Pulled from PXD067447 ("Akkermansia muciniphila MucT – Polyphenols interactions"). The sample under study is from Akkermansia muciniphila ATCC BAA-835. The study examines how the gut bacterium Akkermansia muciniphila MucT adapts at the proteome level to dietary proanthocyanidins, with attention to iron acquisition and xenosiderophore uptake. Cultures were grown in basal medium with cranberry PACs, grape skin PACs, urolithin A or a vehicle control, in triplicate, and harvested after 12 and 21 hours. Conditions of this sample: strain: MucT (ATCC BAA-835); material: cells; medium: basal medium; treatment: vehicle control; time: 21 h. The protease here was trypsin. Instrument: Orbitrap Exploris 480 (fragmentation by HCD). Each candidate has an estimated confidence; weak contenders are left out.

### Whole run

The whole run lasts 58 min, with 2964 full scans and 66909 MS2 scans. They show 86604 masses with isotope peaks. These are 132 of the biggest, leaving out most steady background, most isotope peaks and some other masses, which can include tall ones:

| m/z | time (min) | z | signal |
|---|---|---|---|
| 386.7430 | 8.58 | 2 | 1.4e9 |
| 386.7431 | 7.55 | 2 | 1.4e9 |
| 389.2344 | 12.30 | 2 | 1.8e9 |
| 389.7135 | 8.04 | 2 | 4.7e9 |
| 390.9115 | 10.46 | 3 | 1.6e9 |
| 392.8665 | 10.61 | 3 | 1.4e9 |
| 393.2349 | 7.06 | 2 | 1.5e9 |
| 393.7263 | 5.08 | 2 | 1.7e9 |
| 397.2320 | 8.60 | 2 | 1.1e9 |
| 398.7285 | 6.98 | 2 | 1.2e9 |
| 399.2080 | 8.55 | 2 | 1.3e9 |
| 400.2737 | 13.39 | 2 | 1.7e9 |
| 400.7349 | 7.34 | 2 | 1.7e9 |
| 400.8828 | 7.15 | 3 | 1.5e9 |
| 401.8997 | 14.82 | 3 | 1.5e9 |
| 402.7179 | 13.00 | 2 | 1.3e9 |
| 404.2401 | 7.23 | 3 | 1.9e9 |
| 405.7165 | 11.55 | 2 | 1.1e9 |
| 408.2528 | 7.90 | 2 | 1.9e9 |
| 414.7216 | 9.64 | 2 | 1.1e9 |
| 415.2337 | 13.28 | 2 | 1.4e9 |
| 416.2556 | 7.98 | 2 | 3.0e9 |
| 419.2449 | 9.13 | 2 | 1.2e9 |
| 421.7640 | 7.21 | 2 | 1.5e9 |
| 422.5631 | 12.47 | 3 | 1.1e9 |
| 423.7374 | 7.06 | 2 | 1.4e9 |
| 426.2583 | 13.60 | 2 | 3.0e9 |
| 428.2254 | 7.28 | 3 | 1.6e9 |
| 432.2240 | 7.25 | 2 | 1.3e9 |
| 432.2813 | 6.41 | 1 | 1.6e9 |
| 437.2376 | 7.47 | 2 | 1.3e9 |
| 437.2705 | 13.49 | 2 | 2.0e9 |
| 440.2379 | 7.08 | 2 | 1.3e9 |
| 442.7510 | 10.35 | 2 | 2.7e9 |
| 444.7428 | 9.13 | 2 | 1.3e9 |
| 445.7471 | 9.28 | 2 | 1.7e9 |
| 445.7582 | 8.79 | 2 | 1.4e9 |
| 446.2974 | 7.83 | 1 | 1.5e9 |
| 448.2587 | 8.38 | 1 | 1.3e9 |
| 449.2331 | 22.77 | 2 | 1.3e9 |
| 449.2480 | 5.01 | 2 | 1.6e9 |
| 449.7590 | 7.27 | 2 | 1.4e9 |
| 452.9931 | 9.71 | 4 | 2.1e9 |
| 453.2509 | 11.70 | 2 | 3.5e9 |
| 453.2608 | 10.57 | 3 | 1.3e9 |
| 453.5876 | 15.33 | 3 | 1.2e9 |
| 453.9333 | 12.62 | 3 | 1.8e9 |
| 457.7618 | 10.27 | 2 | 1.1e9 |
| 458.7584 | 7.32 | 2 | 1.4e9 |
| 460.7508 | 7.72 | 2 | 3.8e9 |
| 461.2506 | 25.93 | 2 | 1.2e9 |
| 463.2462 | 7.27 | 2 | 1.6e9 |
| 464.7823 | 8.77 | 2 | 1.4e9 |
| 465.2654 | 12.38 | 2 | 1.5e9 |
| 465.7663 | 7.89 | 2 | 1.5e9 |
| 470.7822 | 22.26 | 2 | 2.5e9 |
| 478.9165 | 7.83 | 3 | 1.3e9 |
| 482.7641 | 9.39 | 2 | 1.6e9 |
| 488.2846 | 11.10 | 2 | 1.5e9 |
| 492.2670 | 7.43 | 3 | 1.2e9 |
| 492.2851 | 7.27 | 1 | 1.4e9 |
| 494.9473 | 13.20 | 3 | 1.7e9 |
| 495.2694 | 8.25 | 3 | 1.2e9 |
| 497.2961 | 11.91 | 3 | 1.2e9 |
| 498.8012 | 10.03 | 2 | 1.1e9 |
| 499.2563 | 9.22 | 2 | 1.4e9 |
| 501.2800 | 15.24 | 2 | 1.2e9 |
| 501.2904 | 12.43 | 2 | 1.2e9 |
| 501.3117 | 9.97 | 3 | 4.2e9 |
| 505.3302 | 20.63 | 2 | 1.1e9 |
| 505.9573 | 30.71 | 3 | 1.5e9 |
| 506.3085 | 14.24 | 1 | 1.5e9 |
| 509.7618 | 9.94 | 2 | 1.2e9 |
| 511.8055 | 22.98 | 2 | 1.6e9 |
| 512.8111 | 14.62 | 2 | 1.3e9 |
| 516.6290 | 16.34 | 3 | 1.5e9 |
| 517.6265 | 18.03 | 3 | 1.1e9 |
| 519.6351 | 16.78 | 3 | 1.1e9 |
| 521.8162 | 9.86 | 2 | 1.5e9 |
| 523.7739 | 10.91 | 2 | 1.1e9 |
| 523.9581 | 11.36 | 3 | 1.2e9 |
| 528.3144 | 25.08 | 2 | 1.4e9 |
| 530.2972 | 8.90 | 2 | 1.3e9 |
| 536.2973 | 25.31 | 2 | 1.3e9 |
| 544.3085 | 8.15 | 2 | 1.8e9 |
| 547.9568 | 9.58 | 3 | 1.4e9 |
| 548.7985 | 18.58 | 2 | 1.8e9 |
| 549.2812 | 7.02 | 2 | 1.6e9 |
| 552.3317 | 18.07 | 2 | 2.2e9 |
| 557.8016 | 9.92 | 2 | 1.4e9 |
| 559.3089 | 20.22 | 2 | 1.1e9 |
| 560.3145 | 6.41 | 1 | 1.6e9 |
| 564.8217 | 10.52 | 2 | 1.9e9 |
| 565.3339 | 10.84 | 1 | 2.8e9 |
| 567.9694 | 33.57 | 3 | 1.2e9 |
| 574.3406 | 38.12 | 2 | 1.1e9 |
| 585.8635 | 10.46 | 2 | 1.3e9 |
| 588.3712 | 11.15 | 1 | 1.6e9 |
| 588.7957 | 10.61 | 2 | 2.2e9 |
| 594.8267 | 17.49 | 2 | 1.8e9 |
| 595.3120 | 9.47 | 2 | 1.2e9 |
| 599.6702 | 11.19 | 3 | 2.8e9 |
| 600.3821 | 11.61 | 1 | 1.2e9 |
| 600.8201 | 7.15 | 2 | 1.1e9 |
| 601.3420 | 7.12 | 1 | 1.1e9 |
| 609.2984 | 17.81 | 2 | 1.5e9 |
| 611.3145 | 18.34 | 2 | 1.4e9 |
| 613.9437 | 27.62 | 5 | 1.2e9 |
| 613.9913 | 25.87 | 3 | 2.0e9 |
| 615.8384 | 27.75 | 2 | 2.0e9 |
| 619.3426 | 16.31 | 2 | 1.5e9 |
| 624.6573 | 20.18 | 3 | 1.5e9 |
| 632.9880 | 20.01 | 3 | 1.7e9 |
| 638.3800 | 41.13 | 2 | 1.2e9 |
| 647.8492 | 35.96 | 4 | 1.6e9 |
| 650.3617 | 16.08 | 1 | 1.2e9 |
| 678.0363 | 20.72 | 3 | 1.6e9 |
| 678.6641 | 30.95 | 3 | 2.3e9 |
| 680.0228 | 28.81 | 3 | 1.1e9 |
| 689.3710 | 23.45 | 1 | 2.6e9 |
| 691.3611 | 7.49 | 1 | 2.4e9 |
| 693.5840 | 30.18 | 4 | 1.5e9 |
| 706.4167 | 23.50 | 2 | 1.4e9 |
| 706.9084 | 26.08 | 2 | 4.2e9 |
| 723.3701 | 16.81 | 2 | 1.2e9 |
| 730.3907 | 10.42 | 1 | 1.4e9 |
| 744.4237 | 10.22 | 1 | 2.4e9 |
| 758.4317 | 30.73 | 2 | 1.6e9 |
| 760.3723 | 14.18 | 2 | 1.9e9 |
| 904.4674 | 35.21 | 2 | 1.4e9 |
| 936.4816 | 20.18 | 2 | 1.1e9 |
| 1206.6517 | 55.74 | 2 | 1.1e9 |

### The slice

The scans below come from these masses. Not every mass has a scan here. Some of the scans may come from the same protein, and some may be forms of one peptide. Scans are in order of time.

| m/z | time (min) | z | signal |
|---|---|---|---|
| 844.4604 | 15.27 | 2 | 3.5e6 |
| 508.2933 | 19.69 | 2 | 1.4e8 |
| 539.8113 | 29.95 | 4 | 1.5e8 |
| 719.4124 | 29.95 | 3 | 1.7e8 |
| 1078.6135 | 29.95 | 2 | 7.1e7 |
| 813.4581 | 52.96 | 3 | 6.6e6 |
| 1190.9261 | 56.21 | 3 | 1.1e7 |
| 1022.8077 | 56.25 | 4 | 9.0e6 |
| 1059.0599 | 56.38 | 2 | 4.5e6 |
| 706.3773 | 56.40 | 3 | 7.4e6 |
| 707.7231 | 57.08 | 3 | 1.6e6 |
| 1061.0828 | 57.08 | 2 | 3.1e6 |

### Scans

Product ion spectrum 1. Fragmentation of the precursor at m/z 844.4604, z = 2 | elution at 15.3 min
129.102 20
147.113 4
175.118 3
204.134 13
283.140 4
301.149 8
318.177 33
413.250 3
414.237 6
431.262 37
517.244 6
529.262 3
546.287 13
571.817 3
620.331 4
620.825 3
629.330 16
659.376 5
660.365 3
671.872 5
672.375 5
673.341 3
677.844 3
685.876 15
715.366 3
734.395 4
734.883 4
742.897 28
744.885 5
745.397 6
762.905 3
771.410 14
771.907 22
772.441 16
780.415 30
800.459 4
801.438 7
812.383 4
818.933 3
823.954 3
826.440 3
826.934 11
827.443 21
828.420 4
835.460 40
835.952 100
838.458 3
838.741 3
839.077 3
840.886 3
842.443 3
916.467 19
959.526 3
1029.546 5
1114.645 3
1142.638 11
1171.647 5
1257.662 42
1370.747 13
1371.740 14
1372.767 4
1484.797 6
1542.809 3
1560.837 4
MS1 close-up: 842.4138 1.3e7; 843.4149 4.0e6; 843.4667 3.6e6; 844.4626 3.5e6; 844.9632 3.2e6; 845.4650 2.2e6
Best candidate: KAGMERKDLLDINGK
Conf.: 99%
From: Malate dehydrogenase (mdh, B2UKY5)
What each peak is: 147.113 = y1, 204.134 = y2, 318.177 = y3, 431.262 = y4, 546.287 = y5, 659.376 = y6, 744.885 = y13 2+, 780.415 = y14 2+, 517.244 = b5, 673.341 = b6, 801.438 = b7, 916.467 = b8, 1029.546 = b9, 1142.638 = b10, 571.817 = b10 2+, 1257.662 = b11, 629.330 = b11 2+, 1370.747 = b12, 685.876 = b12 2+, 1484.797 = b13, 742.897 = b13 2+, 771.410 = b14 2+, 129.102 = y1-H2O, 301.149 = y3-NH3, 413.250 = y4-H2O, 414.237 = y4-NH3, 529.262 = y5-NH3, 1542.809 = y14-NH3, 771.907 = y14-NH3 2+, 620.331 = b11-H2O 2+, 620.825 = b11-NH3 2+, 734.395 = b13-NH3 2+, 762.905 = b14-NH3 2+, 1114.645 = a10, 835.460 = precursor-H2O 2+, 835.952 = precursor-NH3 2+, 1371.740 = b12 isotope

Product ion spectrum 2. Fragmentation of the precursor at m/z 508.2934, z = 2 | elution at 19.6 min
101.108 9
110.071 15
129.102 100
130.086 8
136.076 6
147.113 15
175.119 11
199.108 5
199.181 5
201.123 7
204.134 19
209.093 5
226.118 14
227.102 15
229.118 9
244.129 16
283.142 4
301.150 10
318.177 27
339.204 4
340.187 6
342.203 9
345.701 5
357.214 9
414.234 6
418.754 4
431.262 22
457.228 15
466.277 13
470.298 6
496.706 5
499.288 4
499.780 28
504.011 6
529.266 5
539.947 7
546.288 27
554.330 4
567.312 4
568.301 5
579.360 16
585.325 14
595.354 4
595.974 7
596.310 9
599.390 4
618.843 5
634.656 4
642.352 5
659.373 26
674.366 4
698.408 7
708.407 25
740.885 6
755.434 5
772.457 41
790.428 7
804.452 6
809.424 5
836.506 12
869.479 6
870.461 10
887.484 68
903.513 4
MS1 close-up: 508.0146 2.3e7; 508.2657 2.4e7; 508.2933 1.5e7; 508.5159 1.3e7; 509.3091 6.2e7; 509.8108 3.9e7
Compared with scan 1, this peptide measures about 672.33 Da lighter. Shared peaks include that scan's y1, y2, y3, y4, y5 and y6. Moved by the same mass: scan 1's b8 to 244.129 (b2 here), b9 to 357.214 (b3 here), b10 to 470.298 (b4 here), b11 to 585.325 (b5 here), b12 to 698.408 (b6 here).
Best candidate: KDLLDINGK
Conf.: 99%
From: Malate dehydrogenase (mdh, B2UKY5)
What each peak is: 147.113 = y1, 204.134 = y2, 318.177 = y3, 431.262 = y4, 546.288 = y5, 659.373 = y6, 772.457 = y7, 887.484 = y8, 244.129 = b2, 357.214 = b3, 470.298 = b4, 585.325 = b5, 698.408 = b6, 869.479 = b8, 129.102 = y1-H2O, 130.086 = y1-NH3, 301.150 = y3-NH3, 414.234 = y4-NH3, 529.266 = y5-NH3, 642.352 = y6-NH3, 755.434 = y7-NH3, 870.461 = y8-NH3, 226.118 = b2-H2O, 227.102 = b2-NH3, 339.204 = b3-H2O, 340.187 = b3-NH3, 567.312 = b5-H2O, 568.301 = b5-NH3, 101.108 = a1, 499.288 = precursor-H2O 2+, 499.780 = precursor-NH3 2+, 201.123 = internal-DL-CO, 229.118 = internal-DL, 342.203 = internal-DLL, 457.228 = internal-DLLD

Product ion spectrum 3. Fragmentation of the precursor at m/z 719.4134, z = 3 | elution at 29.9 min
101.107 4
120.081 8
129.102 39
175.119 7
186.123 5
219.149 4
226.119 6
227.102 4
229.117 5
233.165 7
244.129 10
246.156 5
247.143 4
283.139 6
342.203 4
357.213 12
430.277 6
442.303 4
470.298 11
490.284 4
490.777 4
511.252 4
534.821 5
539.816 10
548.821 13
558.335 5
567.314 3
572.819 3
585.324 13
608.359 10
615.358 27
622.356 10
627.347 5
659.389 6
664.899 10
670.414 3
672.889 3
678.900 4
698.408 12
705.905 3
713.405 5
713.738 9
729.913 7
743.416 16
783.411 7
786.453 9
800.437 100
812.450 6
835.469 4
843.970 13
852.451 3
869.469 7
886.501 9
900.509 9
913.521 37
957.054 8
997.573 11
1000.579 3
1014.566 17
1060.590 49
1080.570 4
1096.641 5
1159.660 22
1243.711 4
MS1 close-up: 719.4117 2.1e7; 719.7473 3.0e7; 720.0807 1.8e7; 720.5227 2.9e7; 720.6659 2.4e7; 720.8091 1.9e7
Relative to scan 2, this peptide measures about 1140.65 Da heavier. Recurring here: that scan's b2, b3, b4, b5, b6 and b8.
Best candidate: KDLLDINGKVFIGQGQAIAR
Conf.: 99%
From: Malate dehydrogenase (mdh, B2UKY5)
What each peak is: 175.119 = y1, 246.156 = y2, 430.277 = y4, 558.335 = y5, 615.358 = y6, 743.416 = y7, 800.437 = y8, 913.521 = y9, 1060.590 = y10, 1159.660 = y11, 672.889 = y13 2+, 729.913 = y14 2+, 786.453 = y15 2+, 843.970 = y16 2+, 900.509 = y17 2+, 957.054 = y18 2+, 1014.566 = y19 2+, 244.129 = b2, 357.213 = b3, 470.298 = b4, 585.324 = b5, 698.408 = b6, 812.450 = b7, 869.469 = b8, 997.573 = b9, 1096.641 = b10, 548.821 = b10 2+, 1243.711 = b11, 622.356 = b11 2+, 678.900 = b12 2+, 783.411 = y8-NH3, 226.119 = b2-H2O, 227.102 = b2-NH3, 567.314 = b5-H2O, 852.451 = b8-NH3, 490.284 = b9-H2O 2+, 490.777 = b9-NH3 2+, 539.816 = b10-H2O 2+, 101.107 = a1, 442.303 = a4, 670.414 = a6, 713.405 = precursor-H2O 3+, 713.738 = precursor-NH3 3+, 186.123 = internal-GK, 219.149 = internal-VF-CO, 229.117 = internal-DL, 247.143 = internal-VF, 342.203 = internal-DLL, 120.081 = imm. F

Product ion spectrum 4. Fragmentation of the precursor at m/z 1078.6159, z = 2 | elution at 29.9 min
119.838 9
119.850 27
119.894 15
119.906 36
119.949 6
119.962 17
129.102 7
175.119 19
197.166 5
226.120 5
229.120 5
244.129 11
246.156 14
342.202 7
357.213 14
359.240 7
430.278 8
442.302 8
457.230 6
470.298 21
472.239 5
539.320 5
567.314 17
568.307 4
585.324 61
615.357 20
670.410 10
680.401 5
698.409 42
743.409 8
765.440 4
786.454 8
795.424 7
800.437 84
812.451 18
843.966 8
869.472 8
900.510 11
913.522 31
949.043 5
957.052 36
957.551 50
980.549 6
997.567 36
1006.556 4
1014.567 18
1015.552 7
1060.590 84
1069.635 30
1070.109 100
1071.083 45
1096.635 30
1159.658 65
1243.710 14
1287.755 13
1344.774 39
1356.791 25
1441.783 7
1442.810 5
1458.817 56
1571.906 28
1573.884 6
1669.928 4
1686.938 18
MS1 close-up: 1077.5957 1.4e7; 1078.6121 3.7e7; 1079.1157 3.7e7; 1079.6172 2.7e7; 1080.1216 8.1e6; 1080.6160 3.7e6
The same neutral mass as scan 3, at another charge and at about the same time. Recurring here: scan 3's y9, y10, y11, y15 2+, y16 2+, y17 2+, y18 2+ and y19 2+.
Best candidate: KDLLDINGKVFIGQGQAIAR
Conf.: 99%
From: Malate dehydrogenase (mdh, B2UKY5)
What each peak is: 175.119 = y1, 246.156 = y2, 359.240 = y3, 430.278 = y4, 615.357 = y6, 743.409 = y7, 800.437 = y8, 913.522 = y9, 1060.590 = y10, 1159.658 = y11, 1287.755 = y12, 1344.774 = y13, 1458.817 = y14, 1571.906 = y15, 786.454 = y15 2+, 1686.938 = y16, 843.966 = y16 2+, 900.510 = y17 2+, 957.052 = y18 2+, 1014.567 = y19 2+, 244.129 = b2, 357.213 = b3, 470.298 = b4, 585.324 = b5, 698.409 = b6, 812.451 = b7, 869.472 = b8, 997.567 = b9, 1096.635 = b10, 1243.710 = b11, 1356.791 = b12, 1441.783 = y14-NH3, 226.120 = b2-H2O, 567.314 = b5-H2O, 680.401 = b6-H2O, 795.424 = b7-NH3, 980.549 = b9-NH3, 442.302 = a4, 670.410 = a6, 1070.109 = precursor-NH3 2+, 229.120 = internal-DL, 342.202 = internal-DLL, 457.230 = internal-DLLD, 957.551 = y18 2+ isotope

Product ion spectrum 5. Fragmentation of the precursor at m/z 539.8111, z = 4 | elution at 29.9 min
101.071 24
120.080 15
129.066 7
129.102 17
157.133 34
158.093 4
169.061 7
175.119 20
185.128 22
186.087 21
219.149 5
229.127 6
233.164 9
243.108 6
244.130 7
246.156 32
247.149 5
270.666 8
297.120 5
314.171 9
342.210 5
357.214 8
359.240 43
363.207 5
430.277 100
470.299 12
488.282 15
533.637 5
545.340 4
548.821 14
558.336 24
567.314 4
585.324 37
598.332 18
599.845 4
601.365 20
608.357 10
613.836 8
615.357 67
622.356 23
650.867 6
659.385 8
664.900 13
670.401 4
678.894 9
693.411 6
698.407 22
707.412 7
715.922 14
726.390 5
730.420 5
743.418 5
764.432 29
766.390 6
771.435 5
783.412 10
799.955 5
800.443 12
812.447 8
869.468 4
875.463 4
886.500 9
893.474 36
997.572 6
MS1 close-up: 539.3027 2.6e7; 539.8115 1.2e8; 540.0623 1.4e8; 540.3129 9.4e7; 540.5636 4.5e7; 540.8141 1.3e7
The same neutral mass as scan 4, at another charge and at about the same time. Shared peaks include scan 4's b9, y1, y2, y3, y4, y6, y7 and y8.
Best candidate: KDLLDINGKVFIGQGQAIAR
Conf.: 99%
From: Malate dehydrogenase (mdh, B2UKY5)
What each peak is: 175.119 = y1, 246.156 = y2, 359.240 = y3, 430.277 = y4, 558.336 = y5, 615.357 = y6, 743.418 = y7, 800.443 = y8, 244.130 = b2, 357.214 = b3, 470.299 = b4, 585.324 = b5, 698.407 = b6, 812.447 = b7, 869.468 = b8, 997.572 = b9, 548.821 = b10 2+, 622.356 = b11 2+, 678.894 = b12 2+, 707.412 = b13 2+, 771.435 = b14 2+, 799.955 = b15 2+, 533.637 = b15 3+, 158.093 = y1-NH3, 229.127 = y2-NH3, 342.210 = y3-NH3, 598.332 = y6-NH3, 726.390 = y7-NH3, 783.412 = y8-NH3, 567.314 = b5-H2O, 613.836 = b11-NH3 2+, 186.087 = internal-GQ, 243.108 = internal-GQG, 101.071 = imm. Q, 120.080 = imm. F
Probably mixed in: ALEYLEIAR/2 at m/z 539.30, with 185.128 = b2, 314.171 = b3, 488.282 = y4, 601.365 = y5, 764.432 = y6, 893.474 = y7

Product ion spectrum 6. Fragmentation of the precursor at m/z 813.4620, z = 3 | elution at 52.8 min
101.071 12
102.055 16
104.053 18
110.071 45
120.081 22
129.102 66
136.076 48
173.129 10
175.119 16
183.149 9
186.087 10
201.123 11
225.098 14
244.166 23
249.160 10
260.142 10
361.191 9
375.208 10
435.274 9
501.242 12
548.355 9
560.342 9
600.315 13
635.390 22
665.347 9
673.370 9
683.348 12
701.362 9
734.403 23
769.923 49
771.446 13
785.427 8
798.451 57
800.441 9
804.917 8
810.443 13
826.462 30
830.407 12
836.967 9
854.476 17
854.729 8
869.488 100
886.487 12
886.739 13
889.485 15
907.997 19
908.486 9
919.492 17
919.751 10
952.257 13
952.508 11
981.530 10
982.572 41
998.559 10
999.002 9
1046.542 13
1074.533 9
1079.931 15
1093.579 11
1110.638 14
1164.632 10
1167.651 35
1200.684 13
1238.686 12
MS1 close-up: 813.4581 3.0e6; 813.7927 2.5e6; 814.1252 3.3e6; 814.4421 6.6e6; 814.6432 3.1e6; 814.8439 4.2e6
Best candidate: MKTPITVTVTGAAGQIAYSLLFR
Conf.: 90%
From: Malate dehydrogenase (mdh, B2UKY5)
What each peak is: 175.119 = y1, 435.274 = y3, 548.355 = y4, 635.390 = y5, 798.451 = y6, 869.488 = y7, 982.572 = y8, 1110.638 = y9, 1167.651 = y10, 1238.686 = y11, 734.403 = y14 2+, 260.142 = b2, 361.191 = b3, 771.446 = b7, 1200.684 = b12, 785.427 = b16 2+, 854.476 = b8-H2O, 173.129 = internal-TV-CO, 186.087 = internal-GQ, 201.123 = internal-TV, 101.071 = imm. Q, 104.053 = imm. M, 120.081 = imm. F, 136.076 = imm. Y

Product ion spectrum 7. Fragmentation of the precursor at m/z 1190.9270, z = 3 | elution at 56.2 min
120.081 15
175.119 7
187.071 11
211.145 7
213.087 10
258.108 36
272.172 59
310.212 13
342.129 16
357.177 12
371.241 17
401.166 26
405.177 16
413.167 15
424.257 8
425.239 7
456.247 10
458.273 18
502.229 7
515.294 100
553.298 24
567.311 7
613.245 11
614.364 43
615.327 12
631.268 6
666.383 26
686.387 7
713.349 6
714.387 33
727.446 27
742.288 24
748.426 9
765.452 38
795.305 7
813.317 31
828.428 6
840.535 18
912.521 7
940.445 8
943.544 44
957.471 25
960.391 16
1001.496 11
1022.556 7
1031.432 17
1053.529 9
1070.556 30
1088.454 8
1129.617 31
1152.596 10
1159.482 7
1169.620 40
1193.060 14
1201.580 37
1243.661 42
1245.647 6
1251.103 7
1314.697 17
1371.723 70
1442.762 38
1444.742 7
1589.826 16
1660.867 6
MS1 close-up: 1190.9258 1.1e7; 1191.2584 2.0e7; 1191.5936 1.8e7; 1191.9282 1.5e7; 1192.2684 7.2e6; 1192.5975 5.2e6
Best candidate: DAAFPLVNEIVPTSDPDEAFAGANWCLLVGSVPR
Conf.: 99%
From: Malate dehydrogenase (mdh, B2UKY5)
What each peak is: 175.119 = y1, 272.172 = y2, 371.241 = y3, 458.273 = y4, 515.294 = y5, 614.364 = y6, 727.446 = y7, 840.535 = y8, 943.544 = y9, 1129.617 = y10, 1243.661 = y11, 1314.697 = y12, 1371.723 = y13, 1442.762 = y14, 1589.826 = y15, 1660.867 = y16, 1001.496 = y19 2+, 1201.580 = y23 2+, 1251.103 = y24 2+, 187.071 = b2, 258.108 = b3, 405.177 = b4, 502.229 = b5, 714.387 = b7, 828.428 = b8, 957.471 = b9, 1070.556 = b10, 1169.620 = b11, 1193.060 = y23-NH3 2+, 940.445 = b9-NH3, 1053.529 = b10-NH3, 1152.596 = b11-NH3, 686.387 = a7, 211.145 = internal-PL, 213.087 = internal-DP, 310.212 = internal-PLV, 342.129 = internal-PDE, 357.177 = internal-NEI, 401.166 = internal-PTSD, 413.167 = internal-PDEA, 424.257 = internal-PLVN, 456.247 = internal-LVNE, 553.298 = internal-PLVNE, 613.245 = internal-PTSDPD, 631.268 = internal-PDEAFA, 666.383 = internal-PLVNEI, 120.081 = imm. F

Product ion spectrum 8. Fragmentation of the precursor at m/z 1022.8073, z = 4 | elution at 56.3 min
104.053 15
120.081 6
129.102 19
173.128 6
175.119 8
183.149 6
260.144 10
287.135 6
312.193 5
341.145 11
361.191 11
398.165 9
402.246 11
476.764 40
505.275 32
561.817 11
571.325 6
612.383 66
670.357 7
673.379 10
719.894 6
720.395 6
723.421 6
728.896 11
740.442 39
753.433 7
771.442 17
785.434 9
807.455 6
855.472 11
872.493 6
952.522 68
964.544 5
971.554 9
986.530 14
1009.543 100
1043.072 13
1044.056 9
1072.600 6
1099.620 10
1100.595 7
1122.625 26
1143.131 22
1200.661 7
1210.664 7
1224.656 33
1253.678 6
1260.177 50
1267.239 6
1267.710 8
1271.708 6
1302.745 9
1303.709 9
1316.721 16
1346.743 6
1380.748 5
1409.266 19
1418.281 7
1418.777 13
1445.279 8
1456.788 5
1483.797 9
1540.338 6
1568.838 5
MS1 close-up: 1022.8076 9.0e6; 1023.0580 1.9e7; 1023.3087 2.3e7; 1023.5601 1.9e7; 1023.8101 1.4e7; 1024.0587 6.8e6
Against scan 6, this peptide measures about 1649.84 Da heavier. Shared peaks include that scan's b2, b3, b7, b12, b16 2+ and y1.
Best candidate: MKTPITVTVTGAAGQIAYSLLFRIASGSMLGPDQPINLR
Conf.: 98%
From: Malate dehydrogenase (mdh, B2UKY5)
What each peak is: 175.119 = y1, 402.246 = y3, 612.383 = y5, 740.442 = y6, 855.472 = y7, 952.522 = y8, 476.764 = y8 2+, 1009.543 = y9, 505.275 = y9 2+, 1122.625 = y10, 561.817 = y10 2+, 1253.678 = y11, 986.530 = y18 2+, 1043.072 = y19 2+, 1099.620 = y20 2+, 1143.131 = y21 2+, 1224.656 = y22 2+, 1260.177 = y23 2+, 1316.721 = y24 2+, 1380.748 = y25 2+, 1409.266 = y26 2+, 260.144 = b2, 361.191 = b3, 571.325 = b5, 771.442 = b7, 872.493 = b8, 971.554 = b9, 1072.600 = b10, 1200.661 = b12, 1271.708 = b13, 1456.788 = b15, 728.896 = b15 2+, 785.434 = b16 2+, 1210.664 = b23 2+, 807.455 = b23 3+, 1302.745 = b25 2+, 1418.281 = b28 2+, 1483.797 = b29 2+, 1540.338 = b30 2+, 1568.838 = b31 2+, 723.421 = y6-NH3, 753.433 = b7-H2O, 719.894 = b15-H2O 2+, 312.193 = internal-TPI, 341.145 = internal-PDQ, 398.165 = internal-GPDQ, 104.053 = imm. M, 120.081 = imm. F, 720.395 = b15-H2O 2+ isotope, 1418.777 = b28 2+ isotope

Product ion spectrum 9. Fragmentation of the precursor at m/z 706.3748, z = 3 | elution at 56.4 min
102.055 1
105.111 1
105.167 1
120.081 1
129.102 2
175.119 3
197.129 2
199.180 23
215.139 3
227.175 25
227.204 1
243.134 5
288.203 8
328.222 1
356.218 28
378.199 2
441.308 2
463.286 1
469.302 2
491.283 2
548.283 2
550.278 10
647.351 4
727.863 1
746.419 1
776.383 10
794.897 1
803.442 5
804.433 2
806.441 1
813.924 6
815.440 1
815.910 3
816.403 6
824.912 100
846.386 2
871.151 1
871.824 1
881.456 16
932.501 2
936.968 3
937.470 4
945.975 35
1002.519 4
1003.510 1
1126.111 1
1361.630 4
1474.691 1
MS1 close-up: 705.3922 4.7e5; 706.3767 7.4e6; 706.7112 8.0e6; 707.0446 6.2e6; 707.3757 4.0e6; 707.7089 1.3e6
Best candidate: LLEIPPAMNALEGVVMELR + a sodium ion in place of a proton (+21.982 Da) (site open)
Conf.: 90%
From: Malate dehydrogenase (mdh, B2UKY5)
What each peak is: 175.119 = y1, 288.203 = y2, 548.283 = y4, 647.351 = y5, 746.419 = y6, 803.442 = y7, 727.863 = y13 2+, 776.383 = y14 2+, 824.912 = y15 2+, 881.456 = y16 2+, 945.975 = y17 2+, 1002.519 = y18 2+, 227.175 = b2, 356.218 = b3, 469.302 = b4, 815.910 = y15-H2O 2+, 816.403 = y15-NH3 2+, 936.968 = y17-H2O 2+, 937.470 = y17-NH3 2+, 199.180 = a2, 328.222 = a3, 441.308 = a4, 215.139 = internal-LE-CO, 243.134 = internal-LE, 102.055 = imm. E

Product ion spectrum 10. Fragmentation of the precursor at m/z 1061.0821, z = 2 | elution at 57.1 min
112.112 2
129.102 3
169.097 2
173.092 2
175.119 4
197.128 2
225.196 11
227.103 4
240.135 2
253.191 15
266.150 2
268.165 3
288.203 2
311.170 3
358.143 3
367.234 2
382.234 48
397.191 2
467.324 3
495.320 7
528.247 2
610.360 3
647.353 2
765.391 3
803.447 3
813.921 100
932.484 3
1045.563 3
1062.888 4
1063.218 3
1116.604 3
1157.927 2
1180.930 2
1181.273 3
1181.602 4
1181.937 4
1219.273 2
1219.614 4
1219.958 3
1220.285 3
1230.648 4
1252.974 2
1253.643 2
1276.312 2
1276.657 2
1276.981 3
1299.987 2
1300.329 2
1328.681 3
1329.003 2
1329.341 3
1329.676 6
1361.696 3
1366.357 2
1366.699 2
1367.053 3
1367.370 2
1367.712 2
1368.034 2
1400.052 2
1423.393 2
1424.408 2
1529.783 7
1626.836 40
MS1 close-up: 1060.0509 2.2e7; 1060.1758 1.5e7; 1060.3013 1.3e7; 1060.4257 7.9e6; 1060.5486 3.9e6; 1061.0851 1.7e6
Relative to scan 9, the neutral mass is about 4.05 Da heavier. Recurring here: that scan's y1, y2, y5 and y7.
Best candidate: [+26.0157]-LLEIPPAMNALEGVVMELR
Conf.: 85%
From: Malate dehydrogenase (mdh, B2UKY5)
What each peak is: 175.119 = y1, 288.203 = y2, 647.353 = y5, 803.447 = y7, 932.484 = y8, 1045.563 = y9, 1116.604 = y10, 1230.648 = y11, 1361.696 = y12, 1529.783 = y14, 765.391 = y14 2+, 1626.836 = y15, 813.921 = y15 2+, 253.191 = b2, 382.234 = b3, 495.320 = b4, 112.112 = a1, 225.196 = a2, 467.324 = a4, 169.097 = internal-PA, 266.150 = internal-PPA, 397.191 = internal-PPAM

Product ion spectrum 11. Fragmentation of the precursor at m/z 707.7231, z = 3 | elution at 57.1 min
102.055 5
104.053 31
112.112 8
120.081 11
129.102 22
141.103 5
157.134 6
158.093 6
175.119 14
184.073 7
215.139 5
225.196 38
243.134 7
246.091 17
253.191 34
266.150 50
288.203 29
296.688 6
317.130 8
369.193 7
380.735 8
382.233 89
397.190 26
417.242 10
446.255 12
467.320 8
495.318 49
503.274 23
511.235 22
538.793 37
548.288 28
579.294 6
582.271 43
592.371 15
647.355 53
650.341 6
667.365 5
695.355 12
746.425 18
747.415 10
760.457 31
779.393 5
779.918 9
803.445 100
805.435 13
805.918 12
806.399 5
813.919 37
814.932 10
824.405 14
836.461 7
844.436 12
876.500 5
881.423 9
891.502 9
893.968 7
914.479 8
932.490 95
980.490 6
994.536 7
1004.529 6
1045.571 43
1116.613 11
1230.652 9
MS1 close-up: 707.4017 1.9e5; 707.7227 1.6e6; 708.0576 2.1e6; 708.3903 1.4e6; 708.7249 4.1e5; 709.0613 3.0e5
The same neutral mass as scan 10, in a different charge state and at about the same time. Shared peaks include scan 10's y2, y5, y7, y8, y9, y10, y11 and y15 2+.
Best candidate: [+26.0157]-LLEIPPAMNALEGVVMELR
Conf.: 80%
From: Malate dehydrogenase (mdh, B2UKY5), if the peptide is right
What each peak is: 175.119 = y1, 288.203 = y2, 417.242 = y3, 548.288 = y4, 647.355 = y5, 746.425 = y6, 803.445 = y7, 932.490 = y8, 1045.571 = y9, 1116.613 = y10, 1230.652 = y11, 813.919 = y15 2+, 253.191 = b2, 382.233 = b3, 495.318 = b4, 592.371 = b5, 760.457 = b7, 891.502 = b8, 158.093 = y1-NH3, 914.479 = y8-H2O, 112.112 = a1, 225.196 = a2, 467.320 = a4, 215.139 = internal-LE-CO, 243.134 = internal-LE, 246.091 = internal-MN, 266.150 = internal-PPA, 317.130 = internal-AMN, 397.190 = internal-PPAM, 511.235 = internal-PPAMN, 582.271 = internal-PPAMNA, 102.055 = imm. E, 104.053 = imm. M

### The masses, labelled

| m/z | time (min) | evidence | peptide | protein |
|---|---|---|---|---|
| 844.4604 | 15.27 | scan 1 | KAGMERKDLLDINGK | mdh |
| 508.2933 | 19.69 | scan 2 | KDLLDINGK | mdh |
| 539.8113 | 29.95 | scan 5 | KDLLDINGKVFIGQGQAIAR | mdh |
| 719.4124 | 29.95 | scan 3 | KDLLDINGKVFIGQGQAIAR | mdh |
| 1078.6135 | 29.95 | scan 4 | KDLLDINGKVFIGQGQAIAR | mdh |
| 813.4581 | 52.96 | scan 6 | MKTPITVTVTGAAGQIAYSLLFR | mdh |
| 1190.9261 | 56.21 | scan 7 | DAAFPLVNEIVPTSDPDEAFAGANWCLLVGSVPR | mdh |
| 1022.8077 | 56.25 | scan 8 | MKTPITVTVTGAAGQIAYSLLFRIASGSMLGPDQPINLR | mdh |
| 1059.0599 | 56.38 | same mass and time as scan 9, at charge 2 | LLEIPPAMNALEGVVMELR + a sodium ion in place of a proton (+21.982 Da) (site open) | mdh |
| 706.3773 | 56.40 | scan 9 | LLEIPPAMNALEGVVMELR with a sodium ion in place of a proton (+21.982 Da) (unlocalised) | mdh |
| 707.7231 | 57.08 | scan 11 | [+26.0157]-LLEIPPAMNALEGVVMELR (uncertain) | mdh, if the peptide is right |
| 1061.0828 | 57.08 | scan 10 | [+26.0157]-LLEIPPAMNALEGVVMELR | mdh |

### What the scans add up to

- Scans 1, 2, 3, 4, 5, 6, 7, 8, 9 and 10: 7 peptides of Malate dehydrogenase (mdh, B2UKY5). These scans cover residues 1-118 of its 329 residues. Scan 11 may belong here too.